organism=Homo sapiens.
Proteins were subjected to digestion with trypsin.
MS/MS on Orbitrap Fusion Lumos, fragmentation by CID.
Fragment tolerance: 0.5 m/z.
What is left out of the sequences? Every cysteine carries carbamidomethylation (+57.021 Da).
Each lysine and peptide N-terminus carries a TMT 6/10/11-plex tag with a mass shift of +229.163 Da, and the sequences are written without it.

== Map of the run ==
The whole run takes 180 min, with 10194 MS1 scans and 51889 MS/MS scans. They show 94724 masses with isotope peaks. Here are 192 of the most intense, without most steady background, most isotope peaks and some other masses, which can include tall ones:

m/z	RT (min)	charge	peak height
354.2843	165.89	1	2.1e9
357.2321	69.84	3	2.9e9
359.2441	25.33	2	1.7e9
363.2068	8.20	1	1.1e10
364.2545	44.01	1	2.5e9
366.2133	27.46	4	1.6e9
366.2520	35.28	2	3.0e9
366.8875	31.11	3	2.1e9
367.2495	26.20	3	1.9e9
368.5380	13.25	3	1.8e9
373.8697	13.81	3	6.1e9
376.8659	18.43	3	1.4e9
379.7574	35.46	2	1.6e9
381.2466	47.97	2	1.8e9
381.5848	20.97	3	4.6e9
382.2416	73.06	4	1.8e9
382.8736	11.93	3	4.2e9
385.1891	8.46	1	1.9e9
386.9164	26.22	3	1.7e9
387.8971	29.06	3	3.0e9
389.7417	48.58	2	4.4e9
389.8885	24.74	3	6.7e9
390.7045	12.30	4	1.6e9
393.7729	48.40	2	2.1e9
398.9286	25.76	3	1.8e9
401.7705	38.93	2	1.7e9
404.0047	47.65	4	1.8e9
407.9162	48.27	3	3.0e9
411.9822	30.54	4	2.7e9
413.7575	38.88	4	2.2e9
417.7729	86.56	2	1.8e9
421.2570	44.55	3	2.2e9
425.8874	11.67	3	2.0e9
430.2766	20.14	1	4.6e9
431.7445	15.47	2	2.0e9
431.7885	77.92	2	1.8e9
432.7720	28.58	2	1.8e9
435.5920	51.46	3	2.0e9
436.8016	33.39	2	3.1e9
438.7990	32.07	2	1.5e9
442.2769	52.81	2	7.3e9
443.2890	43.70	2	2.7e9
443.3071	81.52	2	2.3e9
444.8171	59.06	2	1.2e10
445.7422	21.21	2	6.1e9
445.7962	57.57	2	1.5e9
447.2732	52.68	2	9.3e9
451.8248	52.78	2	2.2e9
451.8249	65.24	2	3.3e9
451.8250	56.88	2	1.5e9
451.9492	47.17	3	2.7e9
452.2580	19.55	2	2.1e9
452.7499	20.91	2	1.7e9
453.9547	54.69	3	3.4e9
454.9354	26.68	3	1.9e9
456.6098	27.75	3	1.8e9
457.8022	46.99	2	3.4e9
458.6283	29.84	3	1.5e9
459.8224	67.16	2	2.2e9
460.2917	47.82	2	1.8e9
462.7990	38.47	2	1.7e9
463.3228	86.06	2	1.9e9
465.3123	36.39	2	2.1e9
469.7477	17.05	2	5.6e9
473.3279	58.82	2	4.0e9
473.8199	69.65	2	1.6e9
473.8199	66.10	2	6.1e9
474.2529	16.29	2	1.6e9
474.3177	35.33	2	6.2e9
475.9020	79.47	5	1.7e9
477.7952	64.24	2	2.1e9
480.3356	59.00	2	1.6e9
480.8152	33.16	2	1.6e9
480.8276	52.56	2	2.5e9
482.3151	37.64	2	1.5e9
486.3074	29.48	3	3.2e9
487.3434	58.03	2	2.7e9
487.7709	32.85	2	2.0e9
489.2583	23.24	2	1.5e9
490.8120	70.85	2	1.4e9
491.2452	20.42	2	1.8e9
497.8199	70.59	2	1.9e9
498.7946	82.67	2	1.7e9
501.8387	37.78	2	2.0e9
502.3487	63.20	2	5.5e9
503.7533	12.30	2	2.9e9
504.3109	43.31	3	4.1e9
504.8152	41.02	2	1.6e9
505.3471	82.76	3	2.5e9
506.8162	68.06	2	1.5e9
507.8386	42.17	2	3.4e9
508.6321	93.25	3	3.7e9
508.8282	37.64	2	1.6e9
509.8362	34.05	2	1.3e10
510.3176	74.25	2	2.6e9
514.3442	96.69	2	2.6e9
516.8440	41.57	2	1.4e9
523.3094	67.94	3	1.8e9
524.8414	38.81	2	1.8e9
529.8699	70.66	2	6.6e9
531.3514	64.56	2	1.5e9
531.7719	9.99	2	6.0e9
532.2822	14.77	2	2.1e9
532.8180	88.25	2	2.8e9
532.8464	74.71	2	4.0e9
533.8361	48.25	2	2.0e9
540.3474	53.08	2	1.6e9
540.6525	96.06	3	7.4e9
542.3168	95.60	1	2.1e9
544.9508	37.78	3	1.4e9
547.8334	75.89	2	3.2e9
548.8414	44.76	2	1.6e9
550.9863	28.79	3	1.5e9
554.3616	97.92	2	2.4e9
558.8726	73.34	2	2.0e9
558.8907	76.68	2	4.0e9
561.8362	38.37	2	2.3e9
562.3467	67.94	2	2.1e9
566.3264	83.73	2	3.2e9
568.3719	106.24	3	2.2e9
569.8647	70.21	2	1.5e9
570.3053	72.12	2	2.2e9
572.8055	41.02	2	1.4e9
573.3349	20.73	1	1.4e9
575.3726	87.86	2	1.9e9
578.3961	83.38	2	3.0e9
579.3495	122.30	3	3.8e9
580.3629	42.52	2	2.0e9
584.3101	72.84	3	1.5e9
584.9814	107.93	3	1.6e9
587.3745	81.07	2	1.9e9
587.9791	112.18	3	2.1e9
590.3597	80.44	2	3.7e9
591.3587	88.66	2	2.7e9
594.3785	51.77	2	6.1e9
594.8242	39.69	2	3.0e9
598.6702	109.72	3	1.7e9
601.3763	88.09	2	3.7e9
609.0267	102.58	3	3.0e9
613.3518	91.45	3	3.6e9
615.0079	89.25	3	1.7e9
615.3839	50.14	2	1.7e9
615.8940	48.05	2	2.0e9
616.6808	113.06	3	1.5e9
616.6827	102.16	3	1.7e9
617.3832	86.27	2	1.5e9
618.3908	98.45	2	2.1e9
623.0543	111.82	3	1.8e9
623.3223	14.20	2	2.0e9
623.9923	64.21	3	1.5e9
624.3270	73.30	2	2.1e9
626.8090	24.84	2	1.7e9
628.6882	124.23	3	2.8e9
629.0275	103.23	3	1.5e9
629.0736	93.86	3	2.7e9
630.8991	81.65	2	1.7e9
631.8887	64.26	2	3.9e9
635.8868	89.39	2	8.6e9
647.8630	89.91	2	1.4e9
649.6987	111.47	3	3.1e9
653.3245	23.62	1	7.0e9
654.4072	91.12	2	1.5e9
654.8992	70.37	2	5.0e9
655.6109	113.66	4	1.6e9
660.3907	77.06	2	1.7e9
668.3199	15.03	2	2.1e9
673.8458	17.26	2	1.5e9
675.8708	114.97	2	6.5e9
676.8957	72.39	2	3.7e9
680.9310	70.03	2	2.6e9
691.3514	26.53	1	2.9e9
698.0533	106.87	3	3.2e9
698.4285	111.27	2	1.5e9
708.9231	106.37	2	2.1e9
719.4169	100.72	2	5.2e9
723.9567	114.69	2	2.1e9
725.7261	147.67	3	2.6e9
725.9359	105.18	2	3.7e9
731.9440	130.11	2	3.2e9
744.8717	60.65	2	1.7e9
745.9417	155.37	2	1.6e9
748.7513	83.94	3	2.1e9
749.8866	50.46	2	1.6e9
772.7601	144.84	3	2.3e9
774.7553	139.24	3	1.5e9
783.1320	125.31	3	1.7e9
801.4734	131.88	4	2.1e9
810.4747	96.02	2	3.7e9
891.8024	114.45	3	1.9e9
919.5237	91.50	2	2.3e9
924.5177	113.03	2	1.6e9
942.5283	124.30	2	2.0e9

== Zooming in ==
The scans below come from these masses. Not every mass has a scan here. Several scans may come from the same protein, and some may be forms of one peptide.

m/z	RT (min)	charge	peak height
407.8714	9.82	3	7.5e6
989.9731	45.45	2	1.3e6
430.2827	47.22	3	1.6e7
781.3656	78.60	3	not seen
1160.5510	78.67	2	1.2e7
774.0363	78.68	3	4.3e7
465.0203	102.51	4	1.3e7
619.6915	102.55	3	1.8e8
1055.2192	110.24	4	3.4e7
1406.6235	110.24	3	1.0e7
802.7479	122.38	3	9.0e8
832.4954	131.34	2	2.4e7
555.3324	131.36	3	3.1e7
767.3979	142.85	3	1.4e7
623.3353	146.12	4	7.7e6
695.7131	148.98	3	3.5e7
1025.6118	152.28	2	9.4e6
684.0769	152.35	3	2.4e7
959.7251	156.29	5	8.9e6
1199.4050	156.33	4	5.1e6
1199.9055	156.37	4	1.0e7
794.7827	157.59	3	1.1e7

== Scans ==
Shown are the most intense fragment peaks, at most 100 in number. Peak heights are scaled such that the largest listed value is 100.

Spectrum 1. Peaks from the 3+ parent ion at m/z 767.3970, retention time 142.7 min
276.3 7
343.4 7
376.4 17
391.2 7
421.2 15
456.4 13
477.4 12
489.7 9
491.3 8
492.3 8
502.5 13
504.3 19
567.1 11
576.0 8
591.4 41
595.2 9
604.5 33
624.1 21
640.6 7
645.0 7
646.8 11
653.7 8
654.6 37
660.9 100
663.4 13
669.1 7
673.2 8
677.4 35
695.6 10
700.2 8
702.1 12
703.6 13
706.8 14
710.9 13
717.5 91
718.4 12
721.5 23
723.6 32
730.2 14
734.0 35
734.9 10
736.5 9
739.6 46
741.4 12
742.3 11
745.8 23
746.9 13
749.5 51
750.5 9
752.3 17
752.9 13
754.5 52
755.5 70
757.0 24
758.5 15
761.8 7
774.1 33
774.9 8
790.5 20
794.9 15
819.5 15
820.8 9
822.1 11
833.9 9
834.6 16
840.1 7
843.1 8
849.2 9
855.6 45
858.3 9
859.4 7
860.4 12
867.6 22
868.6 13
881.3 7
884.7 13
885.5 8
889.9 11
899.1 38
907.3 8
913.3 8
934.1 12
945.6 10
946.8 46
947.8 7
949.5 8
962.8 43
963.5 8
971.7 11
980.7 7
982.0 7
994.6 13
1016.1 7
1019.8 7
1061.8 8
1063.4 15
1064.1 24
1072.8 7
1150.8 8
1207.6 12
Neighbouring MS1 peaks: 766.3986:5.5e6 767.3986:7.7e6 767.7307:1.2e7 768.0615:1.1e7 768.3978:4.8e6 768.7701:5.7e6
Peptide matches:
1) CWAATTTEGLLIYSLDTR: confident
Source protein: Periodic tryptophan protein 2 homolog (PWP2, Q15269)
Labelled peaks:
276.3  y2
391.2  y3
504.3  y4
591.4  y5
604.5  b9++
640.6  y11++
660.9  b10++
717.5  b11++
741.4  y13++
754.5  y6
774.1  b12++
819.5  b5
855.6  b13++
867.6  y7
868.6  y7 isotope
899.1  b14++
946.8  b15-H2O++
963.5  y8-NH3
980.7  y8
1150.8  y10 or b8
1207.6  b9

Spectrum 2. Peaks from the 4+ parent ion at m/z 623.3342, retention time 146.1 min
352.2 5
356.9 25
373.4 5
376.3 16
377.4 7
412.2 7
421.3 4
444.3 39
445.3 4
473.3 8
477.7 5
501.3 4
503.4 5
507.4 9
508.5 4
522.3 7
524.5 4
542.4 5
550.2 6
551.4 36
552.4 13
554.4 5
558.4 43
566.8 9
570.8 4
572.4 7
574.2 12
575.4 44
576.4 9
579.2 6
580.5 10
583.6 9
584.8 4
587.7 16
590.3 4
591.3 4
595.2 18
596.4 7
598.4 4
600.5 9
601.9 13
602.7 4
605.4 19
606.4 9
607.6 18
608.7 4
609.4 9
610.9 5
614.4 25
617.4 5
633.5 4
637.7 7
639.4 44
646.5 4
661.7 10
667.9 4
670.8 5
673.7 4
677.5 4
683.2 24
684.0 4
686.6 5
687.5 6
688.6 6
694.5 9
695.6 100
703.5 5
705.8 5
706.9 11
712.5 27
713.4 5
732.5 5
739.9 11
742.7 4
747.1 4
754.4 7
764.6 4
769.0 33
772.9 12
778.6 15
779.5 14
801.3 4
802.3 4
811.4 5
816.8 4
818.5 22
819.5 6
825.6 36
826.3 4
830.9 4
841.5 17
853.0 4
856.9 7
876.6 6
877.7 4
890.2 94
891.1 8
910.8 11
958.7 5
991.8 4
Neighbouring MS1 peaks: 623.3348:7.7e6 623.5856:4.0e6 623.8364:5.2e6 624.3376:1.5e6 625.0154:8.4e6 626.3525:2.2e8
Peptide matches:
1) LCAEDVKDFLEHMAVVR: confident
Source protein: DNA-directed RNA polymerase III subunit RPC5 (POLR3E, Q9NVU0)
Labelled peaks:
356.9  y6++
373.4  y3
444.3  y4
445.3  y4 isotope
503.4  b2
551.4  y9++
558.4  y12+++
575.4  y5
576.4  y5 isotope
639.4  b12+++
695.6  b8++
703.5  b4
712.5  y6
713.4  y6 isotope
769.0  b9++
778.6  y11-H2O++
818.5  b5
819.5  b5 isotope
825.6  b10++
841.5  y7
890.2  b11++

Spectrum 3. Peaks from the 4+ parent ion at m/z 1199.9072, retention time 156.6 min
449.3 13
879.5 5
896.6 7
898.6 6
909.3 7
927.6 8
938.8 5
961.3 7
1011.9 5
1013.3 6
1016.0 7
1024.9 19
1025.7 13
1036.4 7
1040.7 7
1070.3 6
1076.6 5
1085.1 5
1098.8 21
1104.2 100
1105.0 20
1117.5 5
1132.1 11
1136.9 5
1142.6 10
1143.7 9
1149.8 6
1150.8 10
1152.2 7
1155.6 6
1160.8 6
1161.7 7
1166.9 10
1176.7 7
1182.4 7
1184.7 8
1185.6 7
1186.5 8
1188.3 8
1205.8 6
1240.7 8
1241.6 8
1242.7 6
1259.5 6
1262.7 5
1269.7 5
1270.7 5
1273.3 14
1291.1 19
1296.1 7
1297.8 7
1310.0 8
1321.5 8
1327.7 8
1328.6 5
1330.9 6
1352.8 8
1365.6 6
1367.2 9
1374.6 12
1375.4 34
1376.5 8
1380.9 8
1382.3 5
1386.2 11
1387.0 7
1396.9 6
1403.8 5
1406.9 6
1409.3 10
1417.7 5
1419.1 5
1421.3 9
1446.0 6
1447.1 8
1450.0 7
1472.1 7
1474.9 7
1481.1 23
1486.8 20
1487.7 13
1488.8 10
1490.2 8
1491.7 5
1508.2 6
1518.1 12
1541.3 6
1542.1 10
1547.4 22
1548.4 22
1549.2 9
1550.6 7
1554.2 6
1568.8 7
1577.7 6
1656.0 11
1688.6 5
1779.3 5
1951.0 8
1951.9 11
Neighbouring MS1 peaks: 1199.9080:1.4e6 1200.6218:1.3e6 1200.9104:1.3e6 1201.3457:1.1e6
Peptide matches:
1) QTINQLLAEMDGFKPNEGVIIIGATNFPEALDNALIRPGR selected as M+2: tentative
2) QTINQLLAEMDGFKPN(deam)EGVIIIGATNFPEALDNALIRPGR selected as M+1: doubtful
The extra dalton could be deamidation or an isotope peak.
Source protein: ATP-dependent zinc metalloprotease YME1L1 (YME1L1, Q96TA2), if the peptide is right
Labelled peaks for the leading candidate:
879.5  y8-NH3
896.6  y8
927.6  b6
1024.9  b14++
1040.7  b7
1166.9  y22-H2O++
1240.7  b9
1374.6  y26++
1386.2  b21++
1403.8  y13-H2O
1486.8  b11
1487.7  b11 isotope
1568.8  y14

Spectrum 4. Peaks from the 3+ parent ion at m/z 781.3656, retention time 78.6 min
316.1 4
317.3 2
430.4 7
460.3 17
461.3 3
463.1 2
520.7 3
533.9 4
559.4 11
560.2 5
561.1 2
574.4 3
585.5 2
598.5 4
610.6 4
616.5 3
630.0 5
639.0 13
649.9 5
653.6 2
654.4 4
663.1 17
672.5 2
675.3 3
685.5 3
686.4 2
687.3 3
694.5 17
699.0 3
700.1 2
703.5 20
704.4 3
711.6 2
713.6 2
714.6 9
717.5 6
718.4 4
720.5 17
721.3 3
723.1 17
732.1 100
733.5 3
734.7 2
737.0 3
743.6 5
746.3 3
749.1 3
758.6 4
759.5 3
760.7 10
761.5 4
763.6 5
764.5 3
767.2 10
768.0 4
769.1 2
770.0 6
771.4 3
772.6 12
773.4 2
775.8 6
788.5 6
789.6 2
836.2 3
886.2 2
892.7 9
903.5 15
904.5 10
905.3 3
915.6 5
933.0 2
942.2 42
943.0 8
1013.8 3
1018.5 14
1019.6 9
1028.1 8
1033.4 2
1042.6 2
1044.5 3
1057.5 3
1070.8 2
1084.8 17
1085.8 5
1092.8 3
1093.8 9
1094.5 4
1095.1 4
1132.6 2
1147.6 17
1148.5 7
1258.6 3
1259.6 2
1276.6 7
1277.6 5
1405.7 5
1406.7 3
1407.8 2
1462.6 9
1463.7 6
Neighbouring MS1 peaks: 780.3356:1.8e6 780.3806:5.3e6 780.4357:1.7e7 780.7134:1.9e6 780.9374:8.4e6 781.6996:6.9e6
Peptide matches:
1) SIEGTADDEEEGVSPDTAIR with a sodium ion in place of a proton (+21.982 Da) (unlocalised): fairly confident
Source protein: Sister chromatid cohesion protein PDS5 homolog A (PDS5A, Q29RF7)
Labelled peaks:
430.4  b2
460.3  y4
461.3  y4 isotope
533.9  y10++
559.4  b3
639.0  b10++
663.1  y12++
694.5  b11-H2O++ or y6
703.5  b11++
717.5  b5
718.4  b5 isotope
720.5  y13++
723.1  b12-H2O++
732.1  b12++
772.6  b13-H2O++
788.5  b6
789.6  b6 isotope
892.7  y17++
903.5  b7
904.5  b7 isotope
942.2  b16++
1018.5  b8
1019.6  b8 isotope
1028.1  b18++
1084.8  b19++
1147.6  b9
1148.5  b9 isotope
1258.6  b10-H2O
1259.6  b10-H2O isotope
1276.6  b10
1277.6  b10 isotope
1405.7  b11
1406.7  b11 isotope
1462.6  b12
1463.7  b12 isotope

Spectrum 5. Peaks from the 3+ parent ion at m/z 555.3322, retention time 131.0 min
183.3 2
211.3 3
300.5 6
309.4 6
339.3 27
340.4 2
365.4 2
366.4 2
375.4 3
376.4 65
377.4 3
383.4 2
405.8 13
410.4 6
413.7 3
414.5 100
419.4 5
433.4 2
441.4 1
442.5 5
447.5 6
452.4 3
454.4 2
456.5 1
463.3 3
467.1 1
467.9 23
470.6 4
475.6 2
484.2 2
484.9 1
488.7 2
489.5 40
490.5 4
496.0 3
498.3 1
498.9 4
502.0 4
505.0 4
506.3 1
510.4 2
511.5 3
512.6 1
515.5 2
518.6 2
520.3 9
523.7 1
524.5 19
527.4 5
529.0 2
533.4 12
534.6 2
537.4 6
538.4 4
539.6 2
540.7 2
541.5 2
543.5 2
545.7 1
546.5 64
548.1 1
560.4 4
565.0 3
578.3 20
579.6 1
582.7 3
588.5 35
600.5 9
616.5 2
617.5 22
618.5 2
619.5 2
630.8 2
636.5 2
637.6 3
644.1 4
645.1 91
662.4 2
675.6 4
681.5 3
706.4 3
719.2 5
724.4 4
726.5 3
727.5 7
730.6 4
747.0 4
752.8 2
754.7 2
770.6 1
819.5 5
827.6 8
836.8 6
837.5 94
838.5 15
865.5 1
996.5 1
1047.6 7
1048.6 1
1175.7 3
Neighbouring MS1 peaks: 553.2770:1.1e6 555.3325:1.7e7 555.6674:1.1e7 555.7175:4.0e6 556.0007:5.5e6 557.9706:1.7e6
Peptide matches:
1) MFESLPLQIK: confident
Source protein: Inositol polyphosphate 4-phosphatase type II (INPP4B, O15327)
Labelled peaks:
376.4  y1
377.4  y1 isotope
414.5  y5++
419.4  b5++
467.9  b6++
489.5  y2
490.5  y2 isotope
524.5  b7++
588.5  b8++
600.5  y3-NH3
617.5  y3
618.5  y3 isotope
645.1  b9++
706.4  b4-H2O
724.4  b4
730.6  y4
819.5  b5-H2O
827.6  y5
837.5  b5
838.5  b5 isotope
1047.6  b7
1048.6  b7 isotope
1175.7  b8

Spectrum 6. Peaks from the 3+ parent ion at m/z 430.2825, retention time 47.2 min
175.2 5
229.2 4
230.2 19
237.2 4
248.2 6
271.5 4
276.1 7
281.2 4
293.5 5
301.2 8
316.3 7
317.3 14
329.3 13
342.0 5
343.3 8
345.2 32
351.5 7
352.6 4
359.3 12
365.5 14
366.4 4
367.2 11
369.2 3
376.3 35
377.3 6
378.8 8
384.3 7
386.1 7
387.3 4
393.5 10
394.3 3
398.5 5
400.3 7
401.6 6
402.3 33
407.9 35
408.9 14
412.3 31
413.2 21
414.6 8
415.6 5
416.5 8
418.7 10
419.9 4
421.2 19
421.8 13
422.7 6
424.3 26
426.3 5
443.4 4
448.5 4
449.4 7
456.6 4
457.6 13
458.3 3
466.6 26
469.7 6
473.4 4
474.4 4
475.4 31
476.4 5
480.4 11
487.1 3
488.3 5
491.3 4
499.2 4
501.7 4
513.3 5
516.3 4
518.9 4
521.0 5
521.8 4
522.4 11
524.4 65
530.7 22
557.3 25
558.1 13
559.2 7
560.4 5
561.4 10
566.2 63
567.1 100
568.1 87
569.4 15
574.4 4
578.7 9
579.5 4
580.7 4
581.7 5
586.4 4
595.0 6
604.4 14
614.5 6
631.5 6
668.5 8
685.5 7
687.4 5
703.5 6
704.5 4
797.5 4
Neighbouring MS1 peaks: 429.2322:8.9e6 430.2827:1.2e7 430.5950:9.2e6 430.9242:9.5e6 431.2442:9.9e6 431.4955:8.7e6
Peptide matches:
1) RSIVEVK: confident
Source protein: SH3 and PX domain-containing protein 2B (SH3PXD2B, A1X283)
Labelled peaks:
359.3  y1-NH3
376.3  y1
377.3  y1 isotope
407.9  b5++
424.3  parent-H2O+++
457.6  b6++
473.4  b2
475.4  y2
476.4  y2 isotope
569.4  b3-NH3
604.4  y3
703.5  y4
704.5  y4 isotope

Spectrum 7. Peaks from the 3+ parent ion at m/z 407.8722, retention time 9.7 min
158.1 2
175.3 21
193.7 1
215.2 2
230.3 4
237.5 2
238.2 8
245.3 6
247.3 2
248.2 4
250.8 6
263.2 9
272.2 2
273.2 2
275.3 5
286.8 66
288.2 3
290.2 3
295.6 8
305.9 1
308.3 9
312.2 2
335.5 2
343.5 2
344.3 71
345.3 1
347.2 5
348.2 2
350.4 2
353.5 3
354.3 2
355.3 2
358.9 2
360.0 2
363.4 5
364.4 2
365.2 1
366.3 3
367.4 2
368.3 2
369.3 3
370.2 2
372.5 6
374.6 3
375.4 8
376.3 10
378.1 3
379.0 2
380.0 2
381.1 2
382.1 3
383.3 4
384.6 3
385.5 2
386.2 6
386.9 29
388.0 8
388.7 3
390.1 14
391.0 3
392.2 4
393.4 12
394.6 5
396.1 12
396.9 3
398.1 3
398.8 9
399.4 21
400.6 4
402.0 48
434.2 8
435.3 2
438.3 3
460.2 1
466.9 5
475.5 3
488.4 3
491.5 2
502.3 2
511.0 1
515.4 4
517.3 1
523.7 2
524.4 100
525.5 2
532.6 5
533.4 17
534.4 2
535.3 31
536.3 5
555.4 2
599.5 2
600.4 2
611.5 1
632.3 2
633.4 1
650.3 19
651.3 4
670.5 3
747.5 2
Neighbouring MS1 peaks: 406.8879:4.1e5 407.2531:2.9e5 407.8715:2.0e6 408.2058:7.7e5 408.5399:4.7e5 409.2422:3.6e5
Peptide matches:
1) RADDTSGDR: confident
Source protein: GPALPP motifs-containing protein 1 (GPALPP1, Q8IXQ4)
Labelled peaks:
175.3  y1
286.8  b3++
290.2  y2
344.3  b4++
347.2  y3
402.0  parent-H2O+++
434.2  y4
435.3  y4 isotope
524.4  b8++
535.3  y5
536.3  y5 isotope
650.3  y6
651.3  y6 isotope

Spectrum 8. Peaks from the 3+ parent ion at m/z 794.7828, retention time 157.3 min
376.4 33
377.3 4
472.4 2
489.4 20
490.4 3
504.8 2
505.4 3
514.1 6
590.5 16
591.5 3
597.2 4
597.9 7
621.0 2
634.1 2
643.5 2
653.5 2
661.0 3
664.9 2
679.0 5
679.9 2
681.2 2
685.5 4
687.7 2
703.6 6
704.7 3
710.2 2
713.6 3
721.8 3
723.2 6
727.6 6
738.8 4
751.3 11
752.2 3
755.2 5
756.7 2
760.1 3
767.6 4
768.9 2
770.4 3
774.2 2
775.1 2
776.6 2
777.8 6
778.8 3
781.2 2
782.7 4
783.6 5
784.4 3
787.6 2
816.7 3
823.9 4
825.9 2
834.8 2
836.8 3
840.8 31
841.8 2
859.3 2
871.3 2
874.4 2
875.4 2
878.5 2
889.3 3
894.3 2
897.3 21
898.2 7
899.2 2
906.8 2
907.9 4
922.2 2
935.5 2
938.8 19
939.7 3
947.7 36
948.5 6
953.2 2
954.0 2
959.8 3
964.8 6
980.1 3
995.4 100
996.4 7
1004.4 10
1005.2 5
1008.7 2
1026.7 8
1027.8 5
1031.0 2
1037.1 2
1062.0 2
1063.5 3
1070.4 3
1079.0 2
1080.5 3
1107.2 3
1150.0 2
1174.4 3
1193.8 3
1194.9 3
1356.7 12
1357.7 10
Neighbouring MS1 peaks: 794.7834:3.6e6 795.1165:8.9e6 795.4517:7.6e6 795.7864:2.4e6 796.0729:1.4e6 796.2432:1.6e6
Peptide matches:
1) EDWYEQLYPLILTLK: confident
Source protein: Inositol polyphosphate 4-phosphatase type II (INPP4B, O15327)
Labelled peaks:
376.4  y1
377.3  y1 isotope
489.4  y2
490.4  y2 isotope
514.1  y7++
590.5  y3
591.5  y3 isotope
685.5  y4-H2O
703.6  y4
816.7  y5
840.8  b11++
897.3  b12++
938.8  b13-H2O++
947.7  b13++
995.4  b14-H2O++
1004.4  b14++
1026.7  y7
1027.8  y7 isotope
1080.5  b6
1193.8  b7
1356.7  b8
1357.7  b8 isotope

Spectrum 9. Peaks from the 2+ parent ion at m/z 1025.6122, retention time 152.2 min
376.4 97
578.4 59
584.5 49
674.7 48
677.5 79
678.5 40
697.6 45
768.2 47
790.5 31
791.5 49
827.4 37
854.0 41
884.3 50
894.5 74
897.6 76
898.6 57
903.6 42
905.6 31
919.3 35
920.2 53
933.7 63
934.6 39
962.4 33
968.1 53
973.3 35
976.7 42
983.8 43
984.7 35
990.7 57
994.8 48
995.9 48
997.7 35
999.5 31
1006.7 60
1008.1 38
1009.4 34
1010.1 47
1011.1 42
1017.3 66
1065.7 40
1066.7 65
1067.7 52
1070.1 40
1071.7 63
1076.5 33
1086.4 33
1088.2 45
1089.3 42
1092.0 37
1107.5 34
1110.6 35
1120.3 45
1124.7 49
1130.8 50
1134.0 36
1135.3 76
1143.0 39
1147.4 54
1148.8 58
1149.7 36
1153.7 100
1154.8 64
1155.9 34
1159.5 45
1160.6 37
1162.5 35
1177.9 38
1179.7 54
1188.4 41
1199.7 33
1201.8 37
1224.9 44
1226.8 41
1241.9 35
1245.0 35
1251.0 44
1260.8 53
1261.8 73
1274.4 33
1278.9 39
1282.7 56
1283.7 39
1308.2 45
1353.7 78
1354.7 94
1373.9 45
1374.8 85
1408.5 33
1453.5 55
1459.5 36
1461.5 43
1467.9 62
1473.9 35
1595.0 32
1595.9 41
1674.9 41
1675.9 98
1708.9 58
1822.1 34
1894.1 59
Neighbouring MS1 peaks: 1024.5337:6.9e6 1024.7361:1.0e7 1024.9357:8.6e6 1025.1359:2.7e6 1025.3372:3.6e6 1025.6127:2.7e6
Peptide matches:
1) ILQIAESYLIVSDK: confident
Source protein: Tubulin-specific chaperone D (TBCD, Q9BTW9)
Labelled peaks:
376.4  y1
578.4  y3
584.5  b3
677.5  y4 or y10++
697.6  b4
790.5  y5
897.6  b6
903.6  y6
1066.7  y7
1067.7  y7 isotope
1153.7  y8
1154.8  y8 isotope
1260.8  b9
1282.7  y9
1283.7  y9 isotope
1353.7  y10
1373.9  b10
1595.0  y12
1674.9  b13

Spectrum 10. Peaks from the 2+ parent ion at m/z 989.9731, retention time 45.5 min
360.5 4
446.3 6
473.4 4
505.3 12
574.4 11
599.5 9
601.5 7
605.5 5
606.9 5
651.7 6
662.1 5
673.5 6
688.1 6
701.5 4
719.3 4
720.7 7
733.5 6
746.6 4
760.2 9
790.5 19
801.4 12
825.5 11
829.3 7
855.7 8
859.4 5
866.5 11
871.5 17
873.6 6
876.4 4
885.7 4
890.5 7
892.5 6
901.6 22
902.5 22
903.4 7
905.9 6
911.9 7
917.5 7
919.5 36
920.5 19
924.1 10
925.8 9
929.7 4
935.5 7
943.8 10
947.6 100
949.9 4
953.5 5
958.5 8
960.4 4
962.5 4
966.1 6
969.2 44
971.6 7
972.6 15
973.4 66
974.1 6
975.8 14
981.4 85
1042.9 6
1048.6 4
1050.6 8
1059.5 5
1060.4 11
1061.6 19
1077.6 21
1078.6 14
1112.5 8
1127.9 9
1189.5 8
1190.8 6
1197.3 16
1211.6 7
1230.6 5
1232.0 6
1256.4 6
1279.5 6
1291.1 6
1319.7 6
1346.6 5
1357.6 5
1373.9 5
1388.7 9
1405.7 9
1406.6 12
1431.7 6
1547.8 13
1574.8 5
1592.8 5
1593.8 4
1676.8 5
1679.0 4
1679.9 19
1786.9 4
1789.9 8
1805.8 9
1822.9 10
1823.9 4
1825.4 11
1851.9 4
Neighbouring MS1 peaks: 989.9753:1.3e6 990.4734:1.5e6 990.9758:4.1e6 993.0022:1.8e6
Peptide matches:
1) ASGESEEASPSLTAEER: fairly confident
Source protein: Lysine-specific demethylase 6A (KDM6A, O15550)
Labelled peaks:
574.4  b4
605.5  y5
701.5  y6-NH3
790.5  b6
901.6  b7-H2O
919.5  b7
920.5  b7 isotope
971.6  y9-H2O
972.6  b8-H2O or y9-NH3
981.4  parent-H2O++
1059.5  b9-H2O
1077.6  b9
1078.6  b9 isotope
1388.7  y13-NH3
1405.7  y13
1574.8  y15-NH3
1679.0  y16
1786.9  b16-H2O

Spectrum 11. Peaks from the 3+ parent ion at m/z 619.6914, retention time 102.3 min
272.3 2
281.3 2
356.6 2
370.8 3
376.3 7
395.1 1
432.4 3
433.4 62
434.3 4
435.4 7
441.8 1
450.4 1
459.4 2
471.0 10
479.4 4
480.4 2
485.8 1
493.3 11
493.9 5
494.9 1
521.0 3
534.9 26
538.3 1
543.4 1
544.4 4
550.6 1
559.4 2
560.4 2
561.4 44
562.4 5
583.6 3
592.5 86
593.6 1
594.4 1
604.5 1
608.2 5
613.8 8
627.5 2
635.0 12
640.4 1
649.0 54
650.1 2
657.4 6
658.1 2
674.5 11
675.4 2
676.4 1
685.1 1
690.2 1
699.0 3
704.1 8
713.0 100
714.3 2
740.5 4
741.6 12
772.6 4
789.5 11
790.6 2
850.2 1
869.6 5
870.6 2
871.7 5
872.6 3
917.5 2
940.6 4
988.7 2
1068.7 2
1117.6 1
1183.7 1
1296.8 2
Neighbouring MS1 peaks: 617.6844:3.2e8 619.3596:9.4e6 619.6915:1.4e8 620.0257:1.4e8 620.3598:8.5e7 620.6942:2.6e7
Peptide matches:
1) IHFIEAQDLQGK: confident
Source protein: Isoform 2 of Extended synaptotagmin-2 (ESYT2, A0FGR8-2) (or a close relative)
Labelled peaks:
281.3  y3++
370.8  b4++
376.3  y1
433.4  y2
434.3  y2 isotope
435.4  b5++
471.0  b6++
534.9  b7++
544.4  y3-NH3
559.4  y8++
561.4  y3
562.4  y3 isotope
583.6  b8-H2O++
592.5  b8++
613.8  parent-H2O+++
649.0  b9++
657.4  y4-NH3
674.5  y4
675.4  y4 isotope
704.1  b10-H2O++
713.0  b10++
740.5  b4
741.6  b11++
772.6  y5-NH3
789.5  y5
790.6  y5 isotope
869.6  b5
870.6  b5 isotope
917.5  y6
940.6  b6
988.7  y7
1068.7  b7
1117.6  y8
1296.8  b9

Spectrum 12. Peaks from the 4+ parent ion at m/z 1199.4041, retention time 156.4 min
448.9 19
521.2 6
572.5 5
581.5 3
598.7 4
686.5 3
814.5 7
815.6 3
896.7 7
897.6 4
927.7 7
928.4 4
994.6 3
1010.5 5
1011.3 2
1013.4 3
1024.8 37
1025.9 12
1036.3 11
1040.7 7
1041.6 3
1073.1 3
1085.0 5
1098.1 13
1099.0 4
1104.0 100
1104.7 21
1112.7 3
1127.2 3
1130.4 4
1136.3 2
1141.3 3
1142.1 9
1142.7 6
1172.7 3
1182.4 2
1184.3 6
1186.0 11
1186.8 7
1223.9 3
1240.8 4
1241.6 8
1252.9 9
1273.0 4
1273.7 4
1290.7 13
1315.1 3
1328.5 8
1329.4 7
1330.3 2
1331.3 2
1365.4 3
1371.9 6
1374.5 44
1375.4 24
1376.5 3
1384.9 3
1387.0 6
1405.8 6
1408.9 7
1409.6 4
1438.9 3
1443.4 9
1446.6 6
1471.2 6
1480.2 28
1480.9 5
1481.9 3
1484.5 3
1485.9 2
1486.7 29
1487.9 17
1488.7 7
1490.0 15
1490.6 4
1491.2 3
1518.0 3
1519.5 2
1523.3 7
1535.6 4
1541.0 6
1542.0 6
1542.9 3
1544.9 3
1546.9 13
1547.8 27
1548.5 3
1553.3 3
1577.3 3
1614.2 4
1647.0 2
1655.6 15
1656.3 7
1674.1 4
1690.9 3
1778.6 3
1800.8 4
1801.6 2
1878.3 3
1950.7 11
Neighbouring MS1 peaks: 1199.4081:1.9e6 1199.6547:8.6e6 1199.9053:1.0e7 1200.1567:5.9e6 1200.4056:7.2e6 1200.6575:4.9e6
Peptide matches:
1) QTINQLLAEMDGFKPNEGVIIIGATNFPEALDNALIRPGR: confident
Source protein: ATP-dependent zinc metalloprotease YME1L1 (YME1L1, Q96TA2)
Labelled peaks:
448.9  y8++
572.5  b3
814.5  b5
815.6  b5 isotope
896.7  y8
897.6  y8 isotope
927.7  b6
1024.8  b14++
1040.7  b7
1041.6  b7 isotope
1104.0  y29+++
1142.1  y30+++
1240.8  b9
1371.9  b10
1374.5  y26++
1480.2  y39+++
1486.7  b11
1487.9  b11 isotope
1490.0  b37+++
1547.8  b25-H2O++
1690.9  b13

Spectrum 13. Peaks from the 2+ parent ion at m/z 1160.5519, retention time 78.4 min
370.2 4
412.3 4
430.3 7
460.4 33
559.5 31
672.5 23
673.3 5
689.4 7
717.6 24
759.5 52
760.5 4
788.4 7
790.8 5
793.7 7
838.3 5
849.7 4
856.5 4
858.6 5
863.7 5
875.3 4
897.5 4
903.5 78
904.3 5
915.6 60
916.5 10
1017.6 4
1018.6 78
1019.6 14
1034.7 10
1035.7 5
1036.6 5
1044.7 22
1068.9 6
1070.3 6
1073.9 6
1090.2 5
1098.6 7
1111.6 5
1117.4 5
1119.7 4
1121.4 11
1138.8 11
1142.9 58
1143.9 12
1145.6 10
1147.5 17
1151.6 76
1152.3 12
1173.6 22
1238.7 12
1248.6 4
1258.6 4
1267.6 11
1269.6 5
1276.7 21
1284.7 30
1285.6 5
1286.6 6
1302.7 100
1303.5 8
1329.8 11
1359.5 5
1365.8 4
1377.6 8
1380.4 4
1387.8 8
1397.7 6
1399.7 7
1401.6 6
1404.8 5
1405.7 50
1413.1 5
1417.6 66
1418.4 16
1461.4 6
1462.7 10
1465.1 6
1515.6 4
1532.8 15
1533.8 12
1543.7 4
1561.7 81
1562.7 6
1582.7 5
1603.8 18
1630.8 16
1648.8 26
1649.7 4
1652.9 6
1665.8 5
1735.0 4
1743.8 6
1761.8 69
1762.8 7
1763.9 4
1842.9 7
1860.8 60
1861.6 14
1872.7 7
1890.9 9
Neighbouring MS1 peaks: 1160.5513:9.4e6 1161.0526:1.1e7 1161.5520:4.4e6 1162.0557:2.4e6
Compared with scan 4, this peptide measures about 21.99 Da lighter. Shared peaks include that scan's b6, b7, b8, b9, b10, b11, b12 and y4.
Peptide matches:
1) SIEGTADDEEEGVSPDTAIR: confident
Source protein: Sister chromatid cohesion protein PDS5 homolog A (PDS5A, Q29RF7)
Labelled peaks:
412.3  b2-H2O
430.3  b2
460.4  y4
559.5  b3
672.5  y6
673.3  y6 isotope
689.4  a5
717.6  b5
759.5  y7
788.4  b6
858.6  y8
897.5  y9-H2O
903.5  b7
904.3  b7 isotope
915.6  y9
916.5  y9 isotope
1018.6  b8
1019.6  b8 isotope
1044.7  y10
1119.7  a9
1147.5  b9
1151.6  parent-H2O++
1173.6  y11
1248.6  a10
1258.6  b10-H2O
1276.7  b10
1302.7  y12
1303.5  y12 isotope
1387.8  b11-H2O
1399.7  y13-H2O
1405.7  b11
1417.6  y13
1418.4  y13 isotope
1462.7  b12
1532.8  y14
1533.8  y14 isotope
1543.7  b13-H2O
1561.7  b13
1562.7  b13 isotope
1603.8  y15
1630.8  b14-H2O
1648.8  b14
1649.7  b14 isotope
1743.8  y17-H2O
1761.8  y17
1762.8  y17 isotope
1842.9  b16-H2O
1860.8  b16
1890.9  y18

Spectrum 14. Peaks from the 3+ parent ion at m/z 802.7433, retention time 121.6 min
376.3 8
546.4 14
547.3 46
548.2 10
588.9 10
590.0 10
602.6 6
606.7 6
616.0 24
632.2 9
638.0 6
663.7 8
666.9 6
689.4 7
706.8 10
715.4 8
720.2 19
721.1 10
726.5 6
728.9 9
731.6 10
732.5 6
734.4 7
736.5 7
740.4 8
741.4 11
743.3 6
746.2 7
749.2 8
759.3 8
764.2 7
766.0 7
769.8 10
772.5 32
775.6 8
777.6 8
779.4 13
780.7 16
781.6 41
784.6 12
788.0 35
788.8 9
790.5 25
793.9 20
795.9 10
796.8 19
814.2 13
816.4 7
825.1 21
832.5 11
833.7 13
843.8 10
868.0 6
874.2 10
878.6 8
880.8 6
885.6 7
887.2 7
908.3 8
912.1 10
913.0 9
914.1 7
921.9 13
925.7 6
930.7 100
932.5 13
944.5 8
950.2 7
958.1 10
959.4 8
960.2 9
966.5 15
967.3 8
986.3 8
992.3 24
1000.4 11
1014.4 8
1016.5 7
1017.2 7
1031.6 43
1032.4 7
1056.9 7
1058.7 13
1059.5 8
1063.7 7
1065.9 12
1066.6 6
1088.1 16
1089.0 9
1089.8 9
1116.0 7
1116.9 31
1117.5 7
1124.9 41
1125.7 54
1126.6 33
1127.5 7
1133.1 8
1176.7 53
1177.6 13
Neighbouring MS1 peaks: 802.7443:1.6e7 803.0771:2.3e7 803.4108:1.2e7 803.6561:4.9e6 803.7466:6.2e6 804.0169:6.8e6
Peptide matches:
1) DSDLATQNRPLWQCFLGR: confident
Source protein: Sister chromatid cohesion protein PDS5 homolog A (PDS5A, Q29RF7)
Labelled peaks:
547.3  b3
548.2  b3 isotope
588.9  y9++
616.0  b9++
666.9  y10++
731.6  b5
788.0  y12++
796.8  parent-H2O+++
814.2  b12++
832.5  b6
874.2  y14++
930.7  y15++
958.1  b14++
966.5  y7
1031.6  y17++ or b15++
1088.1  b16++
1116.9  b17++
1176.7  y9
1177.6  y9 isotope

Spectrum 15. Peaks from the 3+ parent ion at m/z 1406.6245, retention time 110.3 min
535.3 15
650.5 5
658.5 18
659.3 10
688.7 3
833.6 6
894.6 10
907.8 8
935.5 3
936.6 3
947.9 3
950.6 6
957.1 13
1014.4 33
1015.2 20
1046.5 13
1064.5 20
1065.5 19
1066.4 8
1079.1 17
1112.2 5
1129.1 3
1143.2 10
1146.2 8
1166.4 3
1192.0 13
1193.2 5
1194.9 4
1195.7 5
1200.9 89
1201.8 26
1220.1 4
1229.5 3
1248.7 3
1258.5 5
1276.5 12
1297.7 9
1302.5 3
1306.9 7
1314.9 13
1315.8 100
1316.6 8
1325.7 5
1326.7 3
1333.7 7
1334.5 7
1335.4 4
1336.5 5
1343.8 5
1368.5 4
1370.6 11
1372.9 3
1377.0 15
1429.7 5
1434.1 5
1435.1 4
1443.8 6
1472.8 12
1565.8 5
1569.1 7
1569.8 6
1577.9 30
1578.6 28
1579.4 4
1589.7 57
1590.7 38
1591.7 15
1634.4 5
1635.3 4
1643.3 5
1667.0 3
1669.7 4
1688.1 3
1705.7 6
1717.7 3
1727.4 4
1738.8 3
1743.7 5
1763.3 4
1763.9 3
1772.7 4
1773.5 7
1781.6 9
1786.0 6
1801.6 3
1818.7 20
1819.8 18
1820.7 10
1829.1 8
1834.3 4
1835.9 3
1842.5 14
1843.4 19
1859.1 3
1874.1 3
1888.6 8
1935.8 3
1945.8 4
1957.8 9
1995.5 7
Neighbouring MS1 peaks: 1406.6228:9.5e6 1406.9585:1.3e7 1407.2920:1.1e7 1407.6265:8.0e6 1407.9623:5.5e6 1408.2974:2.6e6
Peptide matches:
1) VDVDEYDENKFVDEEDGGDGQAGPDEGEVDSCLR: confident
Source protein: Actin-related protein 2/3 complex subunit 5 (ARPC5, O15511)
Labelled peaks:
535.3  y4
833.6  b10++
935.5  y8
950.6  b6
1014.4  b13++
1064.5  y9
1143.2  b15++
1200.9  b16++
1258.5  y11-H2O
1276.5  y11
1314.9  b19++
1343.8  b20++
1577.9  b25++
1589.7  y15
1590.7  y15 isotope
1743.7  y17-H2O
1818.7  y18
1819.8  y18 isotope
1842.5  b30++

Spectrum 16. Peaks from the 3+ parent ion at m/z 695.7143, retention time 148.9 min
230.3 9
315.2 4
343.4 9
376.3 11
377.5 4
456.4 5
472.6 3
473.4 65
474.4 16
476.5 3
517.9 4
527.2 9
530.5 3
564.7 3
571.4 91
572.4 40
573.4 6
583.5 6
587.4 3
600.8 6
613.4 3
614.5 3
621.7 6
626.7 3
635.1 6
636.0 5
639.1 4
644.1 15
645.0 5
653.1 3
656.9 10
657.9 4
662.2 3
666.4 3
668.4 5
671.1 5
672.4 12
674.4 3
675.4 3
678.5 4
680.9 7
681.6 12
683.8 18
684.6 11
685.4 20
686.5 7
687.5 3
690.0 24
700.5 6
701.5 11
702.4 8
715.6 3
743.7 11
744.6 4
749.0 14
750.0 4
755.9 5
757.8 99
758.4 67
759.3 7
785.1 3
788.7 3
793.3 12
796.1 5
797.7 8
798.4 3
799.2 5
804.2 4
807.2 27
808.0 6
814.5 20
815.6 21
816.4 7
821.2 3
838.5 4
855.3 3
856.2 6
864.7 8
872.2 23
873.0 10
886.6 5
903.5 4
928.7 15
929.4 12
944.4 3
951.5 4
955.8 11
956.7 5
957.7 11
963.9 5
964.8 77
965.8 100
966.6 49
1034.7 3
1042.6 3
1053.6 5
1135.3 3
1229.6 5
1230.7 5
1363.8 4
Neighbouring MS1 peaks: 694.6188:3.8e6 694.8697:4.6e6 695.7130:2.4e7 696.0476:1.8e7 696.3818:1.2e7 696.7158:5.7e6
Peptide matches:
1) LLDEWFTLDEVPK with a sodium ion in place of a proton (+21.982 Da); the site is not settled: fairly confident
Source protein: Isoform 2 of Extended synaptotagmin-2 (ESYT2, A0FGR8-2) (or a close relative)
Labelled peaks:
315.2  a1
343.4  b1
376.3  y1
377.5  y1 isotope
473.4  y2
474.4  y2 isotope
476.5  y6++
527.2  y7++
571.4  b3
672.4  a4
690.0  parent-H2O+++
700.5  b4
757.8  b10++ or y10++
807.2  b11++
815.6  y11++
838.5  y5
872.2  y12++
886.6  b5
951.5  y6

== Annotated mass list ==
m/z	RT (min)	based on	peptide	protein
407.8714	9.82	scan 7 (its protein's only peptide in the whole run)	RADDTSGDR	GPALPP1 (rests on one peptide)
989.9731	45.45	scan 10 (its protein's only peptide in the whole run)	ASGESEEASPSLTAEER	KDM6A (rests on one peptide)
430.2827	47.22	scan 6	RSIVEVK	SH3PXD2B
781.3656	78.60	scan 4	SIEGTADDEEEGVSPDTAIR with a sodium ion in place of a proton (+21.982 Da) (unlocalised)	PDS5A
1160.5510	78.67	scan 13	SIEGTADDEEEGVSPDTAIR	PDS5A
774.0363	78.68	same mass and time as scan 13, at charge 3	SIEGTADDEEEGVSPDTAIR	PDS5A
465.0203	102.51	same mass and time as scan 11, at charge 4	IHFIEAQDLQGK	ESYT2 (or a close relative)
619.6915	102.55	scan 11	IHFIEAQDLQGK	ESYT2 (or a close relative)
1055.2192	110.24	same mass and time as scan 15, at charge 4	VDVDEYDENKFVDEEDGGDGQAGPDEGEVDSCLR	ARPC5
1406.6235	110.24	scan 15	VDVDEYDENKFVDEEDGGDGQAGPDEGEVDSCLR	ARPC5
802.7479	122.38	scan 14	DSDLATQNRPLWQCFLGR	PDS5A
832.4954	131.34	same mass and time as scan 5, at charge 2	MFESLPLQIK	INPP4B
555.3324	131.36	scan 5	MFESLPLQIK	INPP4B
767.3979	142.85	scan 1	CWAATTTEGLLIYSLDTR	PWP2
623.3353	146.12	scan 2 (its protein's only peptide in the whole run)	LCAEDVKDFLEHMAVVR	POLR3E (rests on one peptide)
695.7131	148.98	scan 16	LLDEWFTLDEVPK with a sodium ion in place of a proton (+21.982 Da) (unlocalised)	ESYT2 (or a close relative)
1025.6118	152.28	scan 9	ILQIAESYLIVSDK	TBCD
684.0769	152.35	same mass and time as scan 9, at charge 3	ILQIAESYLIVSDK	TBCD
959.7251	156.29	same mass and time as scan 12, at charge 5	QTINQLLAEMDGFKPNEGVIIIGATNFPEALDNALIRPGR	YME1L1
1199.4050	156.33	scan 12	QTINQLLAEMDGFKPNEGVIIIGATNFPEALDNALIRPGR	YME1L1
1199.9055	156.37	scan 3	QTINQLLAEMDGFKPNEGVIIIGATNFPEALDNALIRPGR selected as M+2 (uncertain)	YME1L1, if the peptide is right
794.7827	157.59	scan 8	EDWYEQLYPLILTLK	INPP4B

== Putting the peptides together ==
- Scans 4, 13 and 14: 2 peptides of Sister chromatid cohesion protein PDS5 homolog A (PDS5A, Q29RF7). These scans cover residues 314-331 and 638-657 of its 1337 residues.
- Scans 5 and 8: 2 peptides of Inositol polyphosphate 4-phosphatase type II (INPP4B, O15327). These scans cover residues 574-588 and 725-734 of its 924 residues.
- Scans 11 and 16: 2 peptides of Isoform 2 of Extended synaptotagmin-2 (ESYT2, A0FGR8-2). These scans cover residues 361-372 and 456-468 of its 893 residues. Each could also come from a close relative.